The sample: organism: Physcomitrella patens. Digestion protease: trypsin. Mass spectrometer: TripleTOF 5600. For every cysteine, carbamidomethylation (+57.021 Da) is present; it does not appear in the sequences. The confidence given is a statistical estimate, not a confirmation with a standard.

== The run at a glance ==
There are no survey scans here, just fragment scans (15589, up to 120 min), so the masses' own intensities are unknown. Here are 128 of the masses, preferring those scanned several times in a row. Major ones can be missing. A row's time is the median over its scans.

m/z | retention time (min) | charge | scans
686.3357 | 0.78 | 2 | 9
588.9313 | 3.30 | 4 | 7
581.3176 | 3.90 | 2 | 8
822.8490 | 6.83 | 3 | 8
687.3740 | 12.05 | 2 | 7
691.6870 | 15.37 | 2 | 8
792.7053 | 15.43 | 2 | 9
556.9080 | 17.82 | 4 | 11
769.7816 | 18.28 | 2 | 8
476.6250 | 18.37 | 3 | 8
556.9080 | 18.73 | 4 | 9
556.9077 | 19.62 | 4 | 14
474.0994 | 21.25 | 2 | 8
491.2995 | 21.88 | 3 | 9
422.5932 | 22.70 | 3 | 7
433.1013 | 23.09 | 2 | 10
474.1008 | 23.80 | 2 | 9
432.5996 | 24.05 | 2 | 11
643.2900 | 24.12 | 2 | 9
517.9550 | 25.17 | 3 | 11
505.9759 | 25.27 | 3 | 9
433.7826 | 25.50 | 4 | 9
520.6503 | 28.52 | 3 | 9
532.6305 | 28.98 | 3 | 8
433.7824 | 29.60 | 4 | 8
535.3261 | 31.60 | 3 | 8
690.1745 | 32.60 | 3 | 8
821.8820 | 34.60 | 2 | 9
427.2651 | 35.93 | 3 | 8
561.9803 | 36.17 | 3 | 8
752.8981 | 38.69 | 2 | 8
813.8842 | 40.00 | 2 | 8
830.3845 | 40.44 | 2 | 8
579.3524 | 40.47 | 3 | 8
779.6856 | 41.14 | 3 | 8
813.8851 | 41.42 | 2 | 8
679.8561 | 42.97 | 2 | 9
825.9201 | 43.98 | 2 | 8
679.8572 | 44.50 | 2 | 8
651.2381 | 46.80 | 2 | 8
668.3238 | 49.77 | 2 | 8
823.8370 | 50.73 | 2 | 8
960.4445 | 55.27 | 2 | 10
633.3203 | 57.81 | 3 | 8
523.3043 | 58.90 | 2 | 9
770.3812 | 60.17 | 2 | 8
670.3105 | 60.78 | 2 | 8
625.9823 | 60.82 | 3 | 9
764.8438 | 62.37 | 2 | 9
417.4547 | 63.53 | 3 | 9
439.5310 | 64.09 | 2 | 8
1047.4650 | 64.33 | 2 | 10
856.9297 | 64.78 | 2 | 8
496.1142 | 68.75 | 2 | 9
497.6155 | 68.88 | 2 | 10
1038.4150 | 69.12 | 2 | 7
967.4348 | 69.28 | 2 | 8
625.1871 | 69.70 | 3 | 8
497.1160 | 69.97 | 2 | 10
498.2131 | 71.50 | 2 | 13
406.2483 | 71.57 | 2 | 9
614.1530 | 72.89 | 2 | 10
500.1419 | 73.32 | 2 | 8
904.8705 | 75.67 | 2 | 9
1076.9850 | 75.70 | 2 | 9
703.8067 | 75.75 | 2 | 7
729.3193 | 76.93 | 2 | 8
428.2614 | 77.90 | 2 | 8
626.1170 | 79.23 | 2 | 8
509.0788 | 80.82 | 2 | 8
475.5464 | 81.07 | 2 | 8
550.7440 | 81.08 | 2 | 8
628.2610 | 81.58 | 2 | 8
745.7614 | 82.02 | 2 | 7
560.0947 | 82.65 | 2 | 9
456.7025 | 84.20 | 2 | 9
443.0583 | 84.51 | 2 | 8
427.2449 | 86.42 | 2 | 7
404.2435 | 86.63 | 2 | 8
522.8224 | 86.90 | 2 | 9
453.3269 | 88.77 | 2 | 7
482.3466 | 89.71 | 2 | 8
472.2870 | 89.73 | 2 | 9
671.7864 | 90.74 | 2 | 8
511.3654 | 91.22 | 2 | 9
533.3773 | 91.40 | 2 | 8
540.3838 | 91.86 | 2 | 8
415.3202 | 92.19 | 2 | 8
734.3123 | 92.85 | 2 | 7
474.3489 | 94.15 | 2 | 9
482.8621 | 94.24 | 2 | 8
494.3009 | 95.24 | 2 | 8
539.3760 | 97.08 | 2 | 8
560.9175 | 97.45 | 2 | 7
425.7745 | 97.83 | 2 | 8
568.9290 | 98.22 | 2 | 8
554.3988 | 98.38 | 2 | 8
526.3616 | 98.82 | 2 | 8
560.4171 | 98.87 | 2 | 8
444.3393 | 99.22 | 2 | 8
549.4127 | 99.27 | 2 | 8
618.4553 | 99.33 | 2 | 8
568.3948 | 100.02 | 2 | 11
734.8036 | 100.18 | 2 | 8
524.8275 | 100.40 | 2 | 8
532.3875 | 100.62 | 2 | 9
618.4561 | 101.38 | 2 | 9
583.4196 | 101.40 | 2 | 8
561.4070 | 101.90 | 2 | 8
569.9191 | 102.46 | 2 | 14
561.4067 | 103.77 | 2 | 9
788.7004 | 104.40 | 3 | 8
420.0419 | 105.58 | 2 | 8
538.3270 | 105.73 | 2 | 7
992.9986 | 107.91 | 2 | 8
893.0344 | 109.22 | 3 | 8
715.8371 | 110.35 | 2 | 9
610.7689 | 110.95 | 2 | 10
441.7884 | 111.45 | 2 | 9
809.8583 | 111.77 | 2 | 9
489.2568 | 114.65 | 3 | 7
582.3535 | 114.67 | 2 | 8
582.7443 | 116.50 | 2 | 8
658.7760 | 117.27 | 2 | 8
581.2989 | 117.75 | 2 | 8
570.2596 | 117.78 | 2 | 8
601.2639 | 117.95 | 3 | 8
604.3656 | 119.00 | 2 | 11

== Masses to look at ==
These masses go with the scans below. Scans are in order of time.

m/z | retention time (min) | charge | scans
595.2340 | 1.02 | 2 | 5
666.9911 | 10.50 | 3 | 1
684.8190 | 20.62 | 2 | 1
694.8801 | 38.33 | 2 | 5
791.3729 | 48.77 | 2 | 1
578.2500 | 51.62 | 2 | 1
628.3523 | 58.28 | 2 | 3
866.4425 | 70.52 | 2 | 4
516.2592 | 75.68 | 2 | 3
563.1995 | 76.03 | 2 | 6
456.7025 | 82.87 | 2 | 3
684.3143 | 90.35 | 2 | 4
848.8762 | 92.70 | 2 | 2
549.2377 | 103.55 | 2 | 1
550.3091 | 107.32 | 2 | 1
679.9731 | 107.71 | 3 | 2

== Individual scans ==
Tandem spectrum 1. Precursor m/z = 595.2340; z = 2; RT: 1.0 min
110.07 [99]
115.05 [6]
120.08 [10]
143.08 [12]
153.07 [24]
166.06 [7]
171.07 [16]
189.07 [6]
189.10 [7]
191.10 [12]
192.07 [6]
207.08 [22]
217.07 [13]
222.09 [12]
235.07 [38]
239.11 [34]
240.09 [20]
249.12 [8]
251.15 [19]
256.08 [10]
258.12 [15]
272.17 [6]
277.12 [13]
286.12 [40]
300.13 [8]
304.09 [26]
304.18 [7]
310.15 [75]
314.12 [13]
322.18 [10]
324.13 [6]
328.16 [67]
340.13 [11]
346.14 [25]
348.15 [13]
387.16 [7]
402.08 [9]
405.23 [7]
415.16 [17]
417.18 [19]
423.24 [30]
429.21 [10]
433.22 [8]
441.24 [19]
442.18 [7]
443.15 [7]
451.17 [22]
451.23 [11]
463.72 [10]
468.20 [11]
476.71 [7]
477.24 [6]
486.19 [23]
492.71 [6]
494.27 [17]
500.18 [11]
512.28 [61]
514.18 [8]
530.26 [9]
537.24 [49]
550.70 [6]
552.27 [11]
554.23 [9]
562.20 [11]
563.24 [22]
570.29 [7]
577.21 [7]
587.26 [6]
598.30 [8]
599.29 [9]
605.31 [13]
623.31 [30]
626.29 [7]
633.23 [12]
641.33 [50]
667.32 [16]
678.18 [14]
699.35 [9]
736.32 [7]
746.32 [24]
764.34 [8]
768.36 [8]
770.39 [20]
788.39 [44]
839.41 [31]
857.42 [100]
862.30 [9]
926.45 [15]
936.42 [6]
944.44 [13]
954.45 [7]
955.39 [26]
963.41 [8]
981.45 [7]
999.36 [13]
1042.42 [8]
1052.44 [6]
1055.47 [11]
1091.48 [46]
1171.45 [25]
Suggested sequence: M[Oxidation]SSFT[Phospho]LS[Phospho]LK (prob. 0.90); alternatively M[Oxidation]SS[Phospho]FTLS[Phospho]LK (prob. 0.05)
Interpreted peaks (best match): {"y7-98": 857.42, "b2": 235.07, "y5-98": 623.31, "b3-18": 304.09, "y7": 955.39, "a2": 207.08, "b4-18": 451.17, "precursor-64^2": 563.24, "y6-98": 770.39, "b2-64": 171.07, "b2-18": 217.07, "y8-98": 944.44, "imm(F)": 120.08, "y7-98^2": 429.21, "y8": 1042.42}

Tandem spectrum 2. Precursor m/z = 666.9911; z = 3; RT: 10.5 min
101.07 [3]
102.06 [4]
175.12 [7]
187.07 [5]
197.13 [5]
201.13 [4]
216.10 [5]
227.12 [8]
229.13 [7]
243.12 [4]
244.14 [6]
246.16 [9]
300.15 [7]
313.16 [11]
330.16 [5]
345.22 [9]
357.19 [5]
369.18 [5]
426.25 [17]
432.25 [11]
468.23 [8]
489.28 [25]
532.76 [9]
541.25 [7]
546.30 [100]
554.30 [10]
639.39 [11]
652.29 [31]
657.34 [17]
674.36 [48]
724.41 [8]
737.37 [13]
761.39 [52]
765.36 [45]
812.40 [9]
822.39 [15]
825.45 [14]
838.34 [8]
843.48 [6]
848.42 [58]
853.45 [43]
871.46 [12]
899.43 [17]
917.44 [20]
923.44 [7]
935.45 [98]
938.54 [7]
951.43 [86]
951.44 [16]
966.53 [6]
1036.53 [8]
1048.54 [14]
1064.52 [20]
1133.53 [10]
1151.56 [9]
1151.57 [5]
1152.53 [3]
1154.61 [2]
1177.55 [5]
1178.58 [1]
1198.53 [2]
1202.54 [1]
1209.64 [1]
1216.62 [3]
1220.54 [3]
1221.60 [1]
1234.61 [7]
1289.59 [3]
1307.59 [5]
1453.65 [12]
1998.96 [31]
Suggested sequence: SRS[Phospho]IQIGEISSSQGGSVAR (prob. 0.95)
Interpreted peaks: {"y6": 546.30, "y10": 935.45, "b8": 951.43, "y9": 848.42, "y8": 761.39, "y7": 674.36, "b6": 765.36, "b8-98": 853.45, "b5": 652.29, "precursor": 1998.96, "y5": 489.28, "y10-18": 917.44, "b9": 1064.52, "y7-17": 657.34, "b4-98": 426.25, "b7": 822.39, "y11": 1048.54, "a6": 737.37, "b13": 1453.65, "b3-98": 313.16, "y4": 432.25, "b10-18": 1133.53, "b5-98": 554.30, "y2": 246.16, "b10": 1151.56, "b9^2": 532.76, "y3": 345.22, "y10^2": 468.23, "b7-98": 724.41, "b2-17": 227.12, "a9": 1036.53, "y13": 1234.61, "a8": 923.44, "y1": 175.12, "y2-17": 229.13, "b2": 244.14, "b9-98": 966.53, "int. SQ": 216.10, "int. GE": 187.07, "b12-18": 1307.59, "imm(E)": 102.06, "int. IS": 201.13}

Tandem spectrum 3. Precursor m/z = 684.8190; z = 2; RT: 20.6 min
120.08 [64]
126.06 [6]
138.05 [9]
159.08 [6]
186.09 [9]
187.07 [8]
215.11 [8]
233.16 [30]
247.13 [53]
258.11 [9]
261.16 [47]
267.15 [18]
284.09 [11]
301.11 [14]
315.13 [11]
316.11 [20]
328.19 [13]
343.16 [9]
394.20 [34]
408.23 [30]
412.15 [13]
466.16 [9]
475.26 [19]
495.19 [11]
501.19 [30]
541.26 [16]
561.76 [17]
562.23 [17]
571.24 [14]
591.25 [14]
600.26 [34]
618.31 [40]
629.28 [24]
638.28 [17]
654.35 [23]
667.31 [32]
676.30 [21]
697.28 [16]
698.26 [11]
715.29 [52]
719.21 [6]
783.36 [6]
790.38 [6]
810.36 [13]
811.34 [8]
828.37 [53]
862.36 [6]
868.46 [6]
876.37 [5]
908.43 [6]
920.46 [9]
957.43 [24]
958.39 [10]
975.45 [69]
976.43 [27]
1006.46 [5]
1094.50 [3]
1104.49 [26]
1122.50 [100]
Suggested sequence: DAEGQDVLFFID (prob. 0.99)
Interpreted peaks: {"b10": 1122.50, "b9": 975.45, "imm(F)": 120.08, "y2": 247.13, "b8": 828.37, "b7": 715.29, "int. LF": 261.16, "y3": 394.20, "b5": 501.19, "int. LFF": 408.23, "int. LF-28": 233.16, "b10-18": 1104.49, "b9-18": 957.43, "y5": 654.35, "precursor-17^2": 676.30, "b3": 316.11, "y4": 541.26, "b7-18": 697.28, "int. GQD": 301.11, "b8-18": 810.36, "int. EGQ": 315.13, "b7-17": 698.26, "int. GQ": 186.09, "int. AEG": 258.11, "b2": 187.07, "b8-17": 811.34, "y7": 868.46}

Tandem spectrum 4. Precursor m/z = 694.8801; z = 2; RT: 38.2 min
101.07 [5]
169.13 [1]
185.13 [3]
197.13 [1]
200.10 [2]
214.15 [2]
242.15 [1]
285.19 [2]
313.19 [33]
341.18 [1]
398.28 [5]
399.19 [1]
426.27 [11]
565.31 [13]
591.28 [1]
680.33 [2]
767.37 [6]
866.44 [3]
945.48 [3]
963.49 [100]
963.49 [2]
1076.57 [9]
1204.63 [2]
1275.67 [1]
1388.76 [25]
Suggested sequence: IAQIPVSDGYLGR (prob. 0.99)
Interpreted peaks: {"y9": 963.49, "b3": 313.19, "precursor": 1388.76, "y5": 565.31, "b4": 426.27, "y10": 1076.57, "y7": 767.37, "imm(Q)": 101.07, "a4": 398.28, "y8": 866.44, "y9-18": 945.48, "b2": 185.13, "y11": 1204.63, "int. QI-28": 214.15, "y6": 680.33, "int. AQ": 200.10, "a3": 285.19, "int. QI": 242.15, "int. PV-28": 169.13, "int. PV": 197.13, "y12": 1275.67, "int. PVSD": 399.19}

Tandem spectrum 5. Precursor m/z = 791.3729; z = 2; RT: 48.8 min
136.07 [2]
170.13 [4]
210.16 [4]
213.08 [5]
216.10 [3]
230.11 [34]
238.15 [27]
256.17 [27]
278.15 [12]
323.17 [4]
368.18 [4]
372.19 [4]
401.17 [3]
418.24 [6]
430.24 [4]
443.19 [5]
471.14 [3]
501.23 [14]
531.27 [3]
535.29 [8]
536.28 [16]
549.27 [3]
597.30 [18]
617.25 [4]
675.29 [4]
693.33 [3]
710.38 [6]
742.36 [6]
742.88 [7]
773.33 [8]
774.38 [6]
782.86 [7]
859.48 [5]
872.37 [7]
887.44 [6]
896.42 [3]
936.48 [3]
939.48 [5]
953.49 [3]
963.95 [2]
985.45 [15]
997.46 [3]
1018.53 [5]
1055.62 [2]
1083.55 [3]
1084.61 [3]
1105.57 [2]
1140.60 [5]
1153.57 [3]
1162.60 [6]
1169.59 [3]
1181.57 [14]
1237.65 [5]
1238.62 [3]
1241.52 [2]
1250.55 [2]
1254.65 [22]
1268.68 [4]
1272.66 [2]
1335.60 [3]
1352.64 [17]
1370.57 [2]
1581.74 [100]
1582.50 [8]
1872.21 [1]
Suggested sequence: SQVS[Phospho]FSRLPVGNPN (prob. 0.90); alternatively SQVSFS[Phospho]RLPVGNPN (prob. 0.05)
Interpreted peaks (best match): {"precursor": 1581.74, "y2": 230.11, "b12-98": 1254.65, "y6": 597.30, "b12": 1352.64, "b8": 985.45, "b10": 1181.57, "b7": 872.37, "precursor-17^2": 782.86, "y7": 710.38, "b7-98": 774.38, "b11-98": 1140.60, "y2-17": 213.08, "y12-98": 1268.68, "b12-17": 1335.60, "b2": 216.10, "y4": 401.17, "y10-17": 1083.55, "y11-98": 1169.59, "a10": 1153.57, "y9-17": 936.48, "b11": 1238.62, "y11-17": 1250.55}

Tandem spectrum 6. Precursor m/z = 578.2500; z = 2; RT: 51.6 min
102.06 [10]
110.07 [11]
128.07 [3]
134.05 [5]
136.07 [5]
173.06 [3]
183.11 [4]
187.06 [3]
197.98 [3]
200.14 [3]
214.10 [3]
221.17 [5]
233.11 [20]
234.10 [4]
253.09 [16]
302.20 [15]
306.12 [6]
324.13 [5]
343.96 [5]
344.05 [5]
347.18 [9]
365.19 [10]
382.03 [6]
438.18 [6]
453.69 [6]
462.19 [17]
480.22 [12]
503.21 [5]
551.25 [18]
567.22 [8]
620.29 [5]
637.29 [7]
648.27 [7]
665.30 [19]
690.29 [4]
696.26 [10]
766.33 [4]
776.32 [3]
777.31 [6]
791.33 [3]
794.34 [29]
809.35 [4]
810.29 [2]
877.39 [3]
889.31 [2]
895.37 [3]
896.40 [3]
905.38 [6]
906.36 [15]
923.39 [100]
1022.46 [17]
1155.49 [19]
Suggested sequence: IS[Phospho]SDVNLNVD (prob. 0.75); alternatively ISS[Phospho]DVNLNVD (prob. 0.25)
Interpreted peaks (best match): {"b8": 923.39, "y2": 233.11, "precursor": 1155.49, "b9": 1022.46, "a2": 253.09, "b8-17": 906.36, "b6": 696.26, "b8-18": 905.38, "y1": 134.05, "b2-98": 183.11, "b7": 809.35, "b7-18": 791.33}

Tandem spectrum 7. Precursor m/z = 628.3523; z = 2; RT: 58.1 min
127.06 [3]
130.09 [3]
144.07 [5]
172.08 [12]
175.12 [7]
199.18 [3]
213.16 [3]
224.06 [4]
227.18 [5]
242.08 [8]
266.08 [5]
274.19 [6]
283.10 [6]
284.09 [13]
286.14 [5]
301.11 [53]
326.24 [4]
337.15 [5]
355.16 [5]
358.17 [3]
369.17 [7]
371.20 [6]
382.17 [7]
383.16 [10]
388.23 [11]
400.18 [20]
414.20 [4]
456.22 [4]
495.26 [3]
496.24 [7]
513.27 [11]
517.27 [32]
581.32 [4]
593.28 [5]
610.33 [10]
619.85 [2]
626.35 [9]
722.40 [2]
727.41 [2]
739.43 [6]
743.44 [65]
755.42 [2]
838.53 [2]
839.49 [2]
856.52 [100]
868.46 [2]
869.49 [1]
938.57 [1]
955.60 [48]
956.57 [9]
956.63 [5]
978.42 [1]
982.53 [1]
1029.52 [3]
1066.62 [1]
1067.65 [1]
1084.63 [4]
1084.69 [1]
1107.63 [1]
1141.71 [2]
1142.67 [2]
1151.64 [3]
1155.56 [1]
Suggested sequence: NGEVLLLENVR (prob. 0.99)
Interpreted peaks: {"y7": 856.52, "y6": 743.44, "b3": 301.11, "y8": 955.60, "y4": 517.27, "b4": 400.18, "b3-17": 284.09, "b5": 513.27, "y3": 388.23, "b4-17": 383.16, "b6": 626.35, "y1": 175.12, "b5-17": 496.24, "b4-18": 382.17, "y2": 274.19, "b3-18": 283.10, "b7": 739.43, "int. LL": 227.18, "y9": 1084.63, "b5-18": 495.26, "int. LL-28": 199.18, "b8": 868.46, "b7-17": 722.40, "y7-18": 838.53, "y7-17": 839.49, "precursor-17^2": 619.85, "y8-17": 938.57, "b9": 982.53, "y9-18": 1066.62}

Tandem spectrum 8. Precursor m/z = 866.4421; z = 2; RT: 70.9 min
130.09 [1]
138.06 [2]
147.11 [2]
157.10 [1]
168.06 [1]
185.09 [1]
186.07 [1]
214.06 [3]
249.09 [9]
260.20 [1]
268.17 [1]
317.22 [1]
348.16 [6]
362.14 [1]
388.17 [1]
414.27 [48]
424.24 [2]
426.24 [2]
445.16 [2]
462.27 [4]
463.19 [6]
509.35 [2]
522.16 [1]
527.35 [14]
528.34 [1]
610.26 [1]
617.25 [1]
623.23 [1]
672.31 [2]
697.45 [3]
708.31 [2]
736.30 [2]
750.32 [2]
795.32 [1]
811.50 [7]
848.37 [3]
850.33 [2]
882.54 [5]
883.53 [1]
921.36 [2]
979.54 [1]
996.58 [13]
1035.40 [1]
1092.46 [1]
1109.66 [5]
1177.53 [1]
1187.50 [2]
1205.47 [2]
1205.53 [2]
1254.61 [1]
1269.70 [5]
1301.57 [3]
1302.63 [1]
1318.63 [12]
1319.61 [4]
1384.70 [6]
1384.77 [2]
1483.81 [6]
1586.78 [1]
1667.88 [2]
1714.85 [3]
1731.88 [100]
Suggested sequence: TM[Oxidation]VDCLNANGILPGIK (prob. 0.50); alternatively TM[Oxidation]VDCLNANGIIPGIK (prob. 0.50)
Interpreted peaks (best match): {"precursor": 1731.88, "y4": 414.27, "y5": 527.35, "y10": 996.58, "b12": 1318.63, "b2": 249.09, "y8": 811.50, "y14": 1483.81, "b4": 463.19, "b3": 348.16, "y9": 882.54, "y12": 1269.70, "y11": 1109.66, "y7": 697.45, "b12-17": 1301.57, "b6": 736.30, "b7": 850.33, "b11": 1205.53, "y1": 147.11, "a6": 708.31, "b11-18": 1187.50, "b8": 921.36, "int. M[Oxidation]VD": 362.14, "b10": 1092.46, "int. LPG": 268.17, "y10-17": 979.54, "b12-64": 1254.61, "a11": 1177.53, "y1-17": 130.09, "y2": 260.20, "y3": 317.22, "int. CLN": 388.17, "b5": 623.23}

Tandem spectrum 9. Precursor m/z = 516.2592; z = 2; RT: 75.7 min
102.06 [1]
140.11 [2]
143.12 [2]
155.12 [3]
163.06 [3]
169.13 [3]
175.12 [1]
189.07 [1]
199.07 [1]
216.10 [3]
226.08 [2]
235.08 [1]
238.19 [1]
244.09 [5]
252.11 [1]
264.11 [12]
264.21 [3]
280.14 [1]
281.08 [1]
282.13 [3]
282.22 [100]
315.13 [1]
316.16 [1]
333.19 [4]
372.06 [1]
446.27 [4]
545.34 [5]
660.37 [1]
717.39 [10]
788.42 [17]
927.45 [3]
Suggested sequence: NEAGDVIGTR (prob. 0.99)
Interpreted peaks: {"y8": 788.42, "y7": 717.39, "b2": 244.09, "y5": 545.34, "y3": 333.19, "y4": 446.27, "a2": 216.10, "b2-18": 226.08, "b3": 315.13, "imm(E)": 102.06, "y6": 660.37, "y1": 175.12, "y3-17": 316.16}

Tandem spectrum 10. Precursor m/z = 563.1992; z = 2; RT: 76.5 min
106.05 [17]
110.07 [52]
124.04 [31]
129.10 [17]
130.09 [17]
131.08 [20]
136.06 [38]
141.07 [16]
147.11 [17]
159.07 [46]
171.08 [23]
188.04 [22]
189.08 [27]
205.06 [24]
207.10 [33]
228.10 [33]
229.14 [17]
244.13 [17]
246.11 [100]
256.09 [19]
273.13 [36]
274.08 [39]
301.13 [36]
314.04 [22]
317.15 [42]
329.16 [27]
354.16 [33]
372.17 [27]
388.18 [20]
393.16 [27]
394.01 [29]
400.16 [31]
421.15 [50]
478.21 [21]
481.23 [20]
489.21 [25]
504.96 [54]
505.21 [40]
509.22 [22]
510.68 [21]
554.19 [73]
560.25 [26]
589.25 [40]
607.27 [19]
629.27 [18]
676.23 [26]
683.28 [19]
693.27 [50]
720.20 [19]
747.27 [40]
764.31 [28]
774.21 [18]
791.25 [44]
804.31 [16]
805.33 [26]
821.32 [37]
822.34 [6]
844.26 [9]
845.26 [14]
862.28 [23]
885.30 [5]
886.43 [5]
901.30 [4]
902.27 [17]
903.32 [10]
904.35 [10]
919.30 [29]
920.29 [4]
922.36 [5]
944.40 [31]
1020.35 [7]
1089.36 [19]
Suggested sequence: not identified

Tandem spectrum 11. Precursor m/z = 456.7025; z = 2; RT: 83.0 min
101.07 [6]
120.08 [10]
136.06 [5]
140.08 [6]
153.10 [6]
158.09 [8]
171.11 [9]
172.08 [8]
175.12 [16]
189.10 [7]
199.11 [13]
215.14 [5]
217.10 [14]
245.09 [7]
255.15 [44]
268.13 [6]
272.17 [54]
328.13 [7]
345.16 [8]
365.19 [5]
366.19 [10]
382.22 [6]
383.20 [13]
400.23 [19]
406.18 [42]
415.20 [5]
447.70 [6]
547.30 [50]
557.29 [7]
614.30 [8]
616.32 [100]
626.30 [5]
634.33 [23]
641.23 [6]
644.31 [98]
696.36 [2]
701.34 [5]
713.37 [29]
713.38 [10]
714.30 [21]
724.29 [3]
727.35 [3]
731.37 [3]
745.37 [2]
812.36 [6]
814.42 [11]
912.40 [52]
Suggested sequence: TPS[Phospho]FQPR (prob. 0.99)
Interpreted peaks: {"y5-98": 616.32, "y2": 272.17, "precursor": 912.40, "y4": 547.30, "y2-17": 255.15, "y6^2": 406.18, "y6-98": 713.37, "y5": 714.30, "y3": 400.23, "y1": 175.12, "b2": 199.11, "y3-17": 383.20, "imm(F)": 120.08, "a2": 171.11, "y1-17": 158.09, "imm(Q)": 101.07, "y3-18": 382.22, "b5": 641.23, "b3-98": 268.13, "precursor-18^2": 447.70, "b4-98": 415.20}

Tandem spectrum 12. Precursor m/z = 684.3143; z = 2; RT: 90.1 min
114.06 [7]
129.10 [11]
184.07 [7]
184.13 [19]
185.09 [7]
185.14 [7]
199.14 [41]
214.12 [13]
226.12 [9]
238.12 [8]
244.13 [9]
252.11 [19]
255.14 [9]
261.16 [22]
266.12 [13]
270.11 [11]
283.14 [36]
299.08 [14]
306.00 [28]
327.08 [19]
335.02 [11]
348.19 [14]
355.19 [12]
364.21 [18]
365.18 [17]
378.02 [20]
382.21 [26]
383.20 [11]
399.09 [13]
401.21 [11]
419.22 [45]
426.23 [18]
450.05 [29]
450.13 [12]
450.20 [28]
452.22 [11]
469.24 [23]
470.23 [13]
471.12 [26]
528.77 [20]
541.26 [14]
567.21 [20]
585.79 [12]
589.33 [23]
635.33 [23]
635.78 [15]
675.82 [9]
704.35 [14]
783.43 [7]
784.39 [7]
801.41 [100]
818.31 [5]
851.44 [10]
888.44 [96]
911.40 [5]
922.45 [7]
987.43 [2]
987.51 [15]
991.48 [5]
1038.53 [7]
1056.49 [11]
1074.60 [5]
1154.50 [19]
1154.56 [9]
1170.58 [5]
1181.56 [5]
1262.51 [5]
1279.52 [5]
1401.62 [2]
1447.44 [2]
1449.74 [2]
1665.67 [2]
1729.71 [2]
Suggested sequence: VNS[Phospho]VSPDGIASNK (prob. 0.99)
Interpreted peaks: {"y8": 801.41, "y9": 888.44, "y4": 419.22, "b3-98": 283.14, "b4-98": 382.21, "b5-98": 469.24, "y6": 589.33, "precursor-98^2": 635.33, "y11-98^2": 528.77, "b5": 567.21, "y11": 1154.50, "y10": 987.51, "y3": 348.19, "int. PDGIAS": 541.26, "y7": 704.35, "b2": 214.12, "y12-98^2": 585.79, "y1-18": 129.10, "y8^2": 401.21, "int. PDG": 270.11, "y2-17": 244.13, "b10-98": 922.45, "int. SP": 185.09, "y8-17": 784.39, "b8-18": 818.31, "y12-98": 1170.58}

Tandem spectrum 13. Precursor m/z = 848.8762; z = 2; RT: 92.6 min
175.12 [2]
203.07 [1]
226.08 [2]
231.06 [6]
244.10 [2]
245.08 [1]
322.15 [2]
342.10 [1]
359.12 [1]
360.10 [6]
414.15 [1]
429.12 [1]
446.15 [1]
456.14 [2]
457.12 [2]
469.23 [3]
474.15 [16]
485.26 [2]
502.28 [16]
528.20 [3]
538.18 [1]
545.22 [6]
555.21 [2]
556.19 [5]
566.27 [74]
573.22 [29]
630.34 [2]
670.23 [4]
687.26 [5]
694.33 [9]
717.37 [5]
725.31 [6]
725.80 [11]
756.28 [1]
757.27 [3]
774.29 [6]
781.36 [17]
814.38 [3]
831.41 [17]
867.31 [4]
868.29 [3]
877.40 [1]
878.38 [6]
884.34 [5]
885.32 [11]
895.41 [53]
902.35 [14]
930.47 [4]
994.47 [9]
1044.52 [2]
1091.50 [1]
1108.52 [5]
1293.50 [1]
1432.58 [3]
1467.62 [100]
Suggested sequence: TKDDENVNSQPFM[Oxidation]R (prob. 0.90)
Interpreted peaks: {"y12": 1467.62, "y4": 566.27, "y7": 895.41, "y6": 781.36, "y7-64": 831.41, "y4-64": 502.28, "int. DDEN": 474.15, "y12-17^2": 725.80, "y8": 994.47, "y5": 694.33, "y7-17": 878.38, "int. DDE": 360.10, "int. DD": 231.06, "y12-18^2": 725.31, "y9": 1108.52, "y6-64": 717.37, "y3": 469.23, "y1": 175.12, "y9-64": 1044.52, "y2": 322.15, "int. DEN": 359.12, "int. DDE-18": 342.10, "y7-18": 877.40, "y9-17": 1091.50, "int. DD-28": 203.07}

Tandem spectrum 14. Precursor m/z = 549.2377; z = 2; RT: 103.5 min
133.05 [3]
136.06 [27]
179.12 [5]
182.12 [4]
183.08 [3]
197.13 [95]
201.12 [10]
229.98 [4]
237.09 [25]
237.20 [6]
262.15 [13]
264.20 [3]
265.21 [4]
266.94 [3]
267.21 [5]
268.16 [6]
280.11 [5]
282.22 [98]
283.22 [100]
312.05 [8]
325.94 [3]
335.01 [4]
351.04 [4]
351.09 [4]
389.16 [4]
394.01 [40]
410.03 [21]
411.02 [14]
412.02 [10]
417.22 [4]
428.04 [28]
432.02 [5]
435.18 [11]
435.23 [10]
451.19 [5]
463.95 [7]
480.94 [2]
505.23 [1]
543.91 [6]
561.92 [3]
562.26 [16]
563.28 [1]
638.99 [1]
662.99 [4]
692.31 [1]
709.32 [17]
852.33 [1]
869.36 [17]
Suggested sequence: DICFGQDSR (prob. 0.90)
Interpreted peaks: {"y7": 869.36, "y6": 709.32, "y5": 562.26, "y2": 262.15, "y7^2": 435.18, "a2": 201.12, "b3": 389.16, "imm(C(cam))": 133.05, "y4": 505.23, "y7-17": 852.33, "y6-17": 692.31}

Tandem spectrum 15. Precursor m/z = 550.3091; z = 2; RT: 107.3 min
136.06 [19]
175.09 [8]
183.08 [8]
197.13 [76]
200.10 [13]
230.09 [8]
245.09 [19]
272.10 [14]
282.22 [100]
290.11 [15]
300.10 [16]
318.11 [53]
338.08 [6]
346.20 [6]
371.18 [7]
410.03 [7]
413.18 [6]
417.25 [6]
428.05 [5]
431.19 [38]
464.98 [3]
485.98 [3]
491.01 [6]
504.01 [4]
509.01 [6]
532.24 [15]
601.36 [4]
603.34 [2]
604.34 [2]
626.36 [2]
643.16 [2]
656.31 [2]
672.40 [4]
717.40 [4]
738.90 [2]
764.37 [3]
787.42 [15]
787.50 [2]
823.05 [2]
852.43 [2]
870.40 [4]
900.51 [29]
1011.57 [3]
Suggested sequence: AQIDAAIAAGAK (prob. 0.99)
Interpreted peaks: {"y10": 900.51, "y9": 787.42, "b2": 200.10, "b2-17": 183.08, "y5": 417.25, "y4": 346.20, "y8": 672.40, "y7": 601.36}

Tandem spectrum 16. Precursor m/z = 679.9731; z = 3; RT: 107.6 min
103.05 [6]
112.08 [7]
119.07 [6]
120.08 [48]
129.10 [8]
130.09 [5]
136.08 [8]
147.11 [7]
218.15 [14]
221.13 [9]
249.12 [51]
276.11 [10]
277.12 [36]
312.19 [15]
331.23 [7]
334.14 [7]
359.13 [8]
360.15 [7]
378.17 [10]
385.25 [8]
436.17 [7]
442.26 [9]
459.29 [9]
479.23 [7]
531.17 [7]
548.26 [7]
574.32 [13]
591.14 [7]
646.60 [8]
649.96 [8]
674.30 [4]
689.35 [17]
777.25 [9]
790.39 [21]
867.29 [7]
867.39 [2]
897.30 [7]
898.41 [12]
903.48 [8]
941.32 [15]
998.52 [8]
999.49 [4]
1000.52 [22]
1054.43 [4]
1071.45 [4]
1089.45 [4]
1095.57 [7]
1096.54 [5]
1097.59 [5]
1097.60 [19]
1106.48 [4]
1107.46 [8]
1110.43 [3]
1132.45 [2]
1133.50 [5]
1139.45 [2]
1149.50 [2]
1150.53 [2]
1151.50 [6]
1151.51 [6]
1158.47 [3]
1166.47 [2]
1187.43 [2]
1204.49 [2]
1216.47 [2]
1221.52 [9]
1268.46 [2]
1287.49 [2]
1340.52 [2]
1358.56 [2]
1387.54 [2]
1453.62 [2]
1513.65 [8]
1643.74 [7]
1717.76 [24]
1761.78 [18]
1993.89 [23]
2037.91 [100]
Suggested sequence: none found

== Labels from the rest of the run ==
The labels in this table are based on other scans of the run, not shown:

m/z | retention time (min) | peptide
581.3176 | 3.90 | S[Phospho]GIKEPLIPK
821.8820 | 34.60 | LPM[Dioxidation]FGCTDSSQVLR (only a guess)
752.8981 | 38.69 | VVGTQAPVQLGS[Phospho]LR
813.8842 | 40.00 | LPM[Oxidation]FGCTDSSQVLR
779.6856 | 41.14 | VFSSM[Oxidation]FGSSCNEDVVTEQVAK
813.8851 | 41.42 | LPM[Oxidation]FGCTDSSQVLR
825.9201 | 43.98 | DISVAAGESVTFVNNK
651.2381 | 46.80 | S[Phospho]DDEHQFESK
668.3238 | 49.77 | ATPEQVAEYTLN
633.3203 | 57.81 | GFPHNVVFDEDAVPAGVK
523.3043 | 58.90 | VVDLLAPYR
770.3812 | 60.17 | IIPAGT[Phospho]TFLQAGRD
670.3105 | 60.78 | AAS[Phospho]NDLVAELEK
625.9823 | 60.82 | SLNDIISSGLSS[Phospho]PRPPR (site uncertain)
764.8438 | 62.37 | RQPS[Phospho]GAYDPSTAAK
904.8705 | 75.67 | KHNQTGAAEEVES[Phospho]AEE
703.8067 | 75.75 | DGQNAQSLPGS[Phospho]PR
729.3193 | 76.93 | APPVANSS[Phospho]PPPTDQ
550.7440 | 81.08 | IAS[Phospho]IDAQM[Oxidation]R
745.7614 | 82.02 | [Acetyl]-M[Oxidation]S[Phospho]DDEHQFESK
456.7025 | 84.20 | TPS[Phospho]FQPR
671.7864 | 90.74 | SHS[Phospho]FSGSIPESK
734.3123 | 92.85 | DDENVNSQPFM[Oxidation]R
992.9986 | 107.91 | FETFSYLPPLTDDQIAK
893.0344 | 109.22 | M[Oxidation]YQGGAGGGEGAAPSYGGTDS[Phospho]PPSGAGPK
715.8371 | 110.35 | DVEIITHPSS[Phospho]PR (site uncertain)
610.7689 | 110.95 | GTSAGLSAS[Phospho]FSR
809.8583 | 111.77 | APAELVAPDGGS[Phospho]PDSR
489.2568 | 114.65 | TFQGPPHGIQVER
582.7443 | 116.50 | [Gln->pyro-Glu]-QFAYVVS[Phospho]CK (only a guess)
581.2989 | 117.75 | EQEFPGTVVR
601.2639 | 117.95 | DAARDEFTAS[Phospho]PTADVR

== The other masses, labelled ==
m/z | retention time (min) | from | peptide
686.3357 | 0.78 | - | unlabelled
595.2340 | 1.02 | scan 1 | M[Oxidation]SSFT[Phospho]LS[Phospho]LK (site uncertain)
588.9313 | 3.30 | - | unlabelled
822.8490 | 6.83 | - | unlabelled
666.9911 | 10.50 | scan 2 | SRS[Phospho]IQIGEISSSQGGSVAR
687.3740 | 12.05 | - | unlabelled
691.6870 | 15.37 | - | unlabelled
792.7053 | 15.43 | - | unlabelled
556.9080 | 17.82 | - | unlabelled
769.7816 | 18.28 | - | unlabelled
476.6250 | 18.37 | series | likely an ethoxylated polymer, in a series 44.026 Da apart in neutral mass
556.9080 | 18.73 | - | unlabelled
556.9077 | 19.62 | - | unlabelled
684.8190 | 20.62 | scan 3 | DAEGQDVLFFID
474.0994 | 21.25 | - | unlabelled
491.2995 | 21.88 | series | likely an ethoxylated polymer, in a series 44.026 Da apart in neutral mass
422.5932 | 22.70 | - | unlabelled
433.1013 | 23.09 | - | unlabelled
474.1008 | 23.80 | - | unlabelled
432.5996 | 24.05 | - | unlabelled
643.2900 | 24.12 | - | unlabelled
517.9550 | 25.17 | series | likely an ethoxylated polymer, in a series 44.026 Da apart in neutral mass
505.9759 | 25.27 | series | likely an ethoxylated polymer, in a series 44.026 Da apart in neutral mass
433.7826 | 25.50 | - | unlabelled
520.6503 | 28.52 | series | likely an ethoxylated polymer, in a series 44.026 Da apart in neutral mass
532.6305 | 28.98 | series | likely an ethoxylated polymer, in a series 44.026 Da apart in neutral mass
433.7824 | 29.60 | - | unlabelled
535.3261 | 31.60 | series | likely an ethoxylated polymer, in a series 44.026 Da apart in neutral mass
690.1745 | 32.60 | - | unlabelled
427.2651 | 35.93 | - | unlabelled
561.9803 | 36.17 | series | likely an ethoxylated polymer, in a series 44.026 Da apart in neutral mass
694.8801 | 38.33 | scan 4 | IAQIPVSDGYLGR
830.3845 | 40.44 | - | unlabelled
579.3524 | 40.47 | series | likely an ethoxylated polymer, in a series 44.026 Da apart in neutral mass
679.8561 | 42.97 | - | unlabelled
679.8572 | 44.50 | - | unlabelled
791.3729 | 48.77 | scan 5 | SQVS[Phospho]FSRLPVGNPN (site uncertain)
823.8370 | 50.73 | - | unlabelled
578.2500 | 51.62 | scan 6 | IS[Phospho]SDVNLNVD (site uncertain)
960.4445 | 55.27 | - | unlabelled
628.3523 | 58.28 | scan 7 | NGEVLLLENVR
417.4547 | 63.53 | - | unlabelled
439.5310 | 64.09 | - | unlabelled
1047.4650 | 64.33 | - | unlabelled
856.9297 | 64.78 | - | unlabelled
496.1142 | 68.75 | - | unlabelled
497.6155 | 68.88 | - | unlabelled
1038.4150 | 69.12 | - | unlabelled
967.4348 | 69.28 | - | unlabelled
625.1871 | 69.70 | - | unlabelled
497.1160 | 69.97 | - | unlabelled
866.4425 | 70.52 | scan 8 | TM[Oxidation]VDCLNANGILPGIK (I or L uncertain)
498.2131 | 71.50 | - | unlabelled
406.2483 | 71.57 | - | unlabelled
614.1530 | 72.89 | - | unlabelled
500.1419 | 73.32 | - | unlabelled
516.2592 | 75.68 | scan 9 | NEAGDVIGTR
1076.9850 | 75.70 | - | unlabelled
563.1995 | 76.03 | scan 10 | unlabelled
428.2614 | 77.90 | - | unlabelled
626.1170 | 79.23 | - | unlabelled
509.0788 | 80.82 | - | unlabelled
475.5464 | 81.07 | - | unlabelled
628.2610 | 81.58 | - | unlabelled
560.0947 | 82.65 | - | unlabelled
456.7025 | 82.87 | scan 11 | TPS[Phospho]FQPR
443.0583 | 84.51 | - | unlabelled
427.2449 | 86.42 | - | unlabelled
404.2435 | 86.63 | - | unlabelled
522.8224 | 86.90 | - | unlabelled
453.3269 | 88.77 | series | likely an ethoxylated polymer, in a series 44.026 Da apart in neutral mass
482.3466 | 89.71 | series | likely an ethoxylated polymer, in a series 44.026 Da apart in neutral mass
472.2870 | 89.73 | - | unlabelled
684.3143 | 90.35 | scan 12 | VNS[Phospho]VSPDGIASNK
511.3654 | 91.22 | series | likely an ethoxylated polymer, in a series 44.026 Da apart in neutral mass
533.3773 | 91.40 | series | likely an ethoxylated polymer, in a series 44.026 Da apart in neutral mass
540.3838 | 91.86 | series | likely an ethoxylated polymer, in a series 44.026 Da apart in neutral mass
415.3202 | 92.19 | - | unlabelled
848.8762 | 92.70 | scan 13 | TKDDENVNSQPFM[Oxidation]R
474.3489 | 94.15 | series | likely an ethoxylated polymer, in a series 44.026 Da apart in neutral mass
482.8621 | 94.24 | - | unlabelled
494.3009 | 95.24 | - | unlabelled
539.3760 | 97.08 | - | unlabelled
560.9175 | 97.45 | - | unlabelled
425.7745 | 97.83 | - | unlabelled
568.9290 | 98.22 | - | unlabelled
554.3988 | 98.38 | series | likely an ethoxylated polymer, in a series 44.026 Da apart in neutral mass
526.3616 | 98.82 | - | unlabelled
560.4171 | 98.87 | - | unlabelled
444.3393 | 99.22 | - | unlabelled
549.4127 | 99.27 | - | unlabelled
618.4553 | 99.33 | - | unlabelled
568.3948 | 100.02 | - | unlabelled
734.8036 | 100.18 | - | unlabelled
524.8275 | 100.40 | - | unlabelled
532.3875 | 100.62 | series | likely an ethoxylated polymer, in a series 44.026 Da apart in neutral mass
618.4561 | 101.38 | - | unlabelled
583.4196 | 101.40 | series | likely an ethoxylated polymer, in a series 44.026 Da apart in neutral mass
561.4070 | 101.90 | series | likely an ethoxylated polymer, in a series 44.026 Da apart in neutral mass
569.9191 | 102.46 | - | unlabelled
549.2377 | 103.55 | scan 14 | DICFGQDSR
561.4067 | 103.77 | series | likely an ethoxylated polymer, in a series 44.026 Da apart in neutral mass
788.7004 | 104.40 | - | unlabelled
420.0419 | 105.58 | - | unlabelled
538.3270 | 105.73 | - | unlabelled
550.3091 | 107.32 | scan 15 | AQIDAAIAAGAK
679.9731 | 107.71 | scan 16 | unlabelled
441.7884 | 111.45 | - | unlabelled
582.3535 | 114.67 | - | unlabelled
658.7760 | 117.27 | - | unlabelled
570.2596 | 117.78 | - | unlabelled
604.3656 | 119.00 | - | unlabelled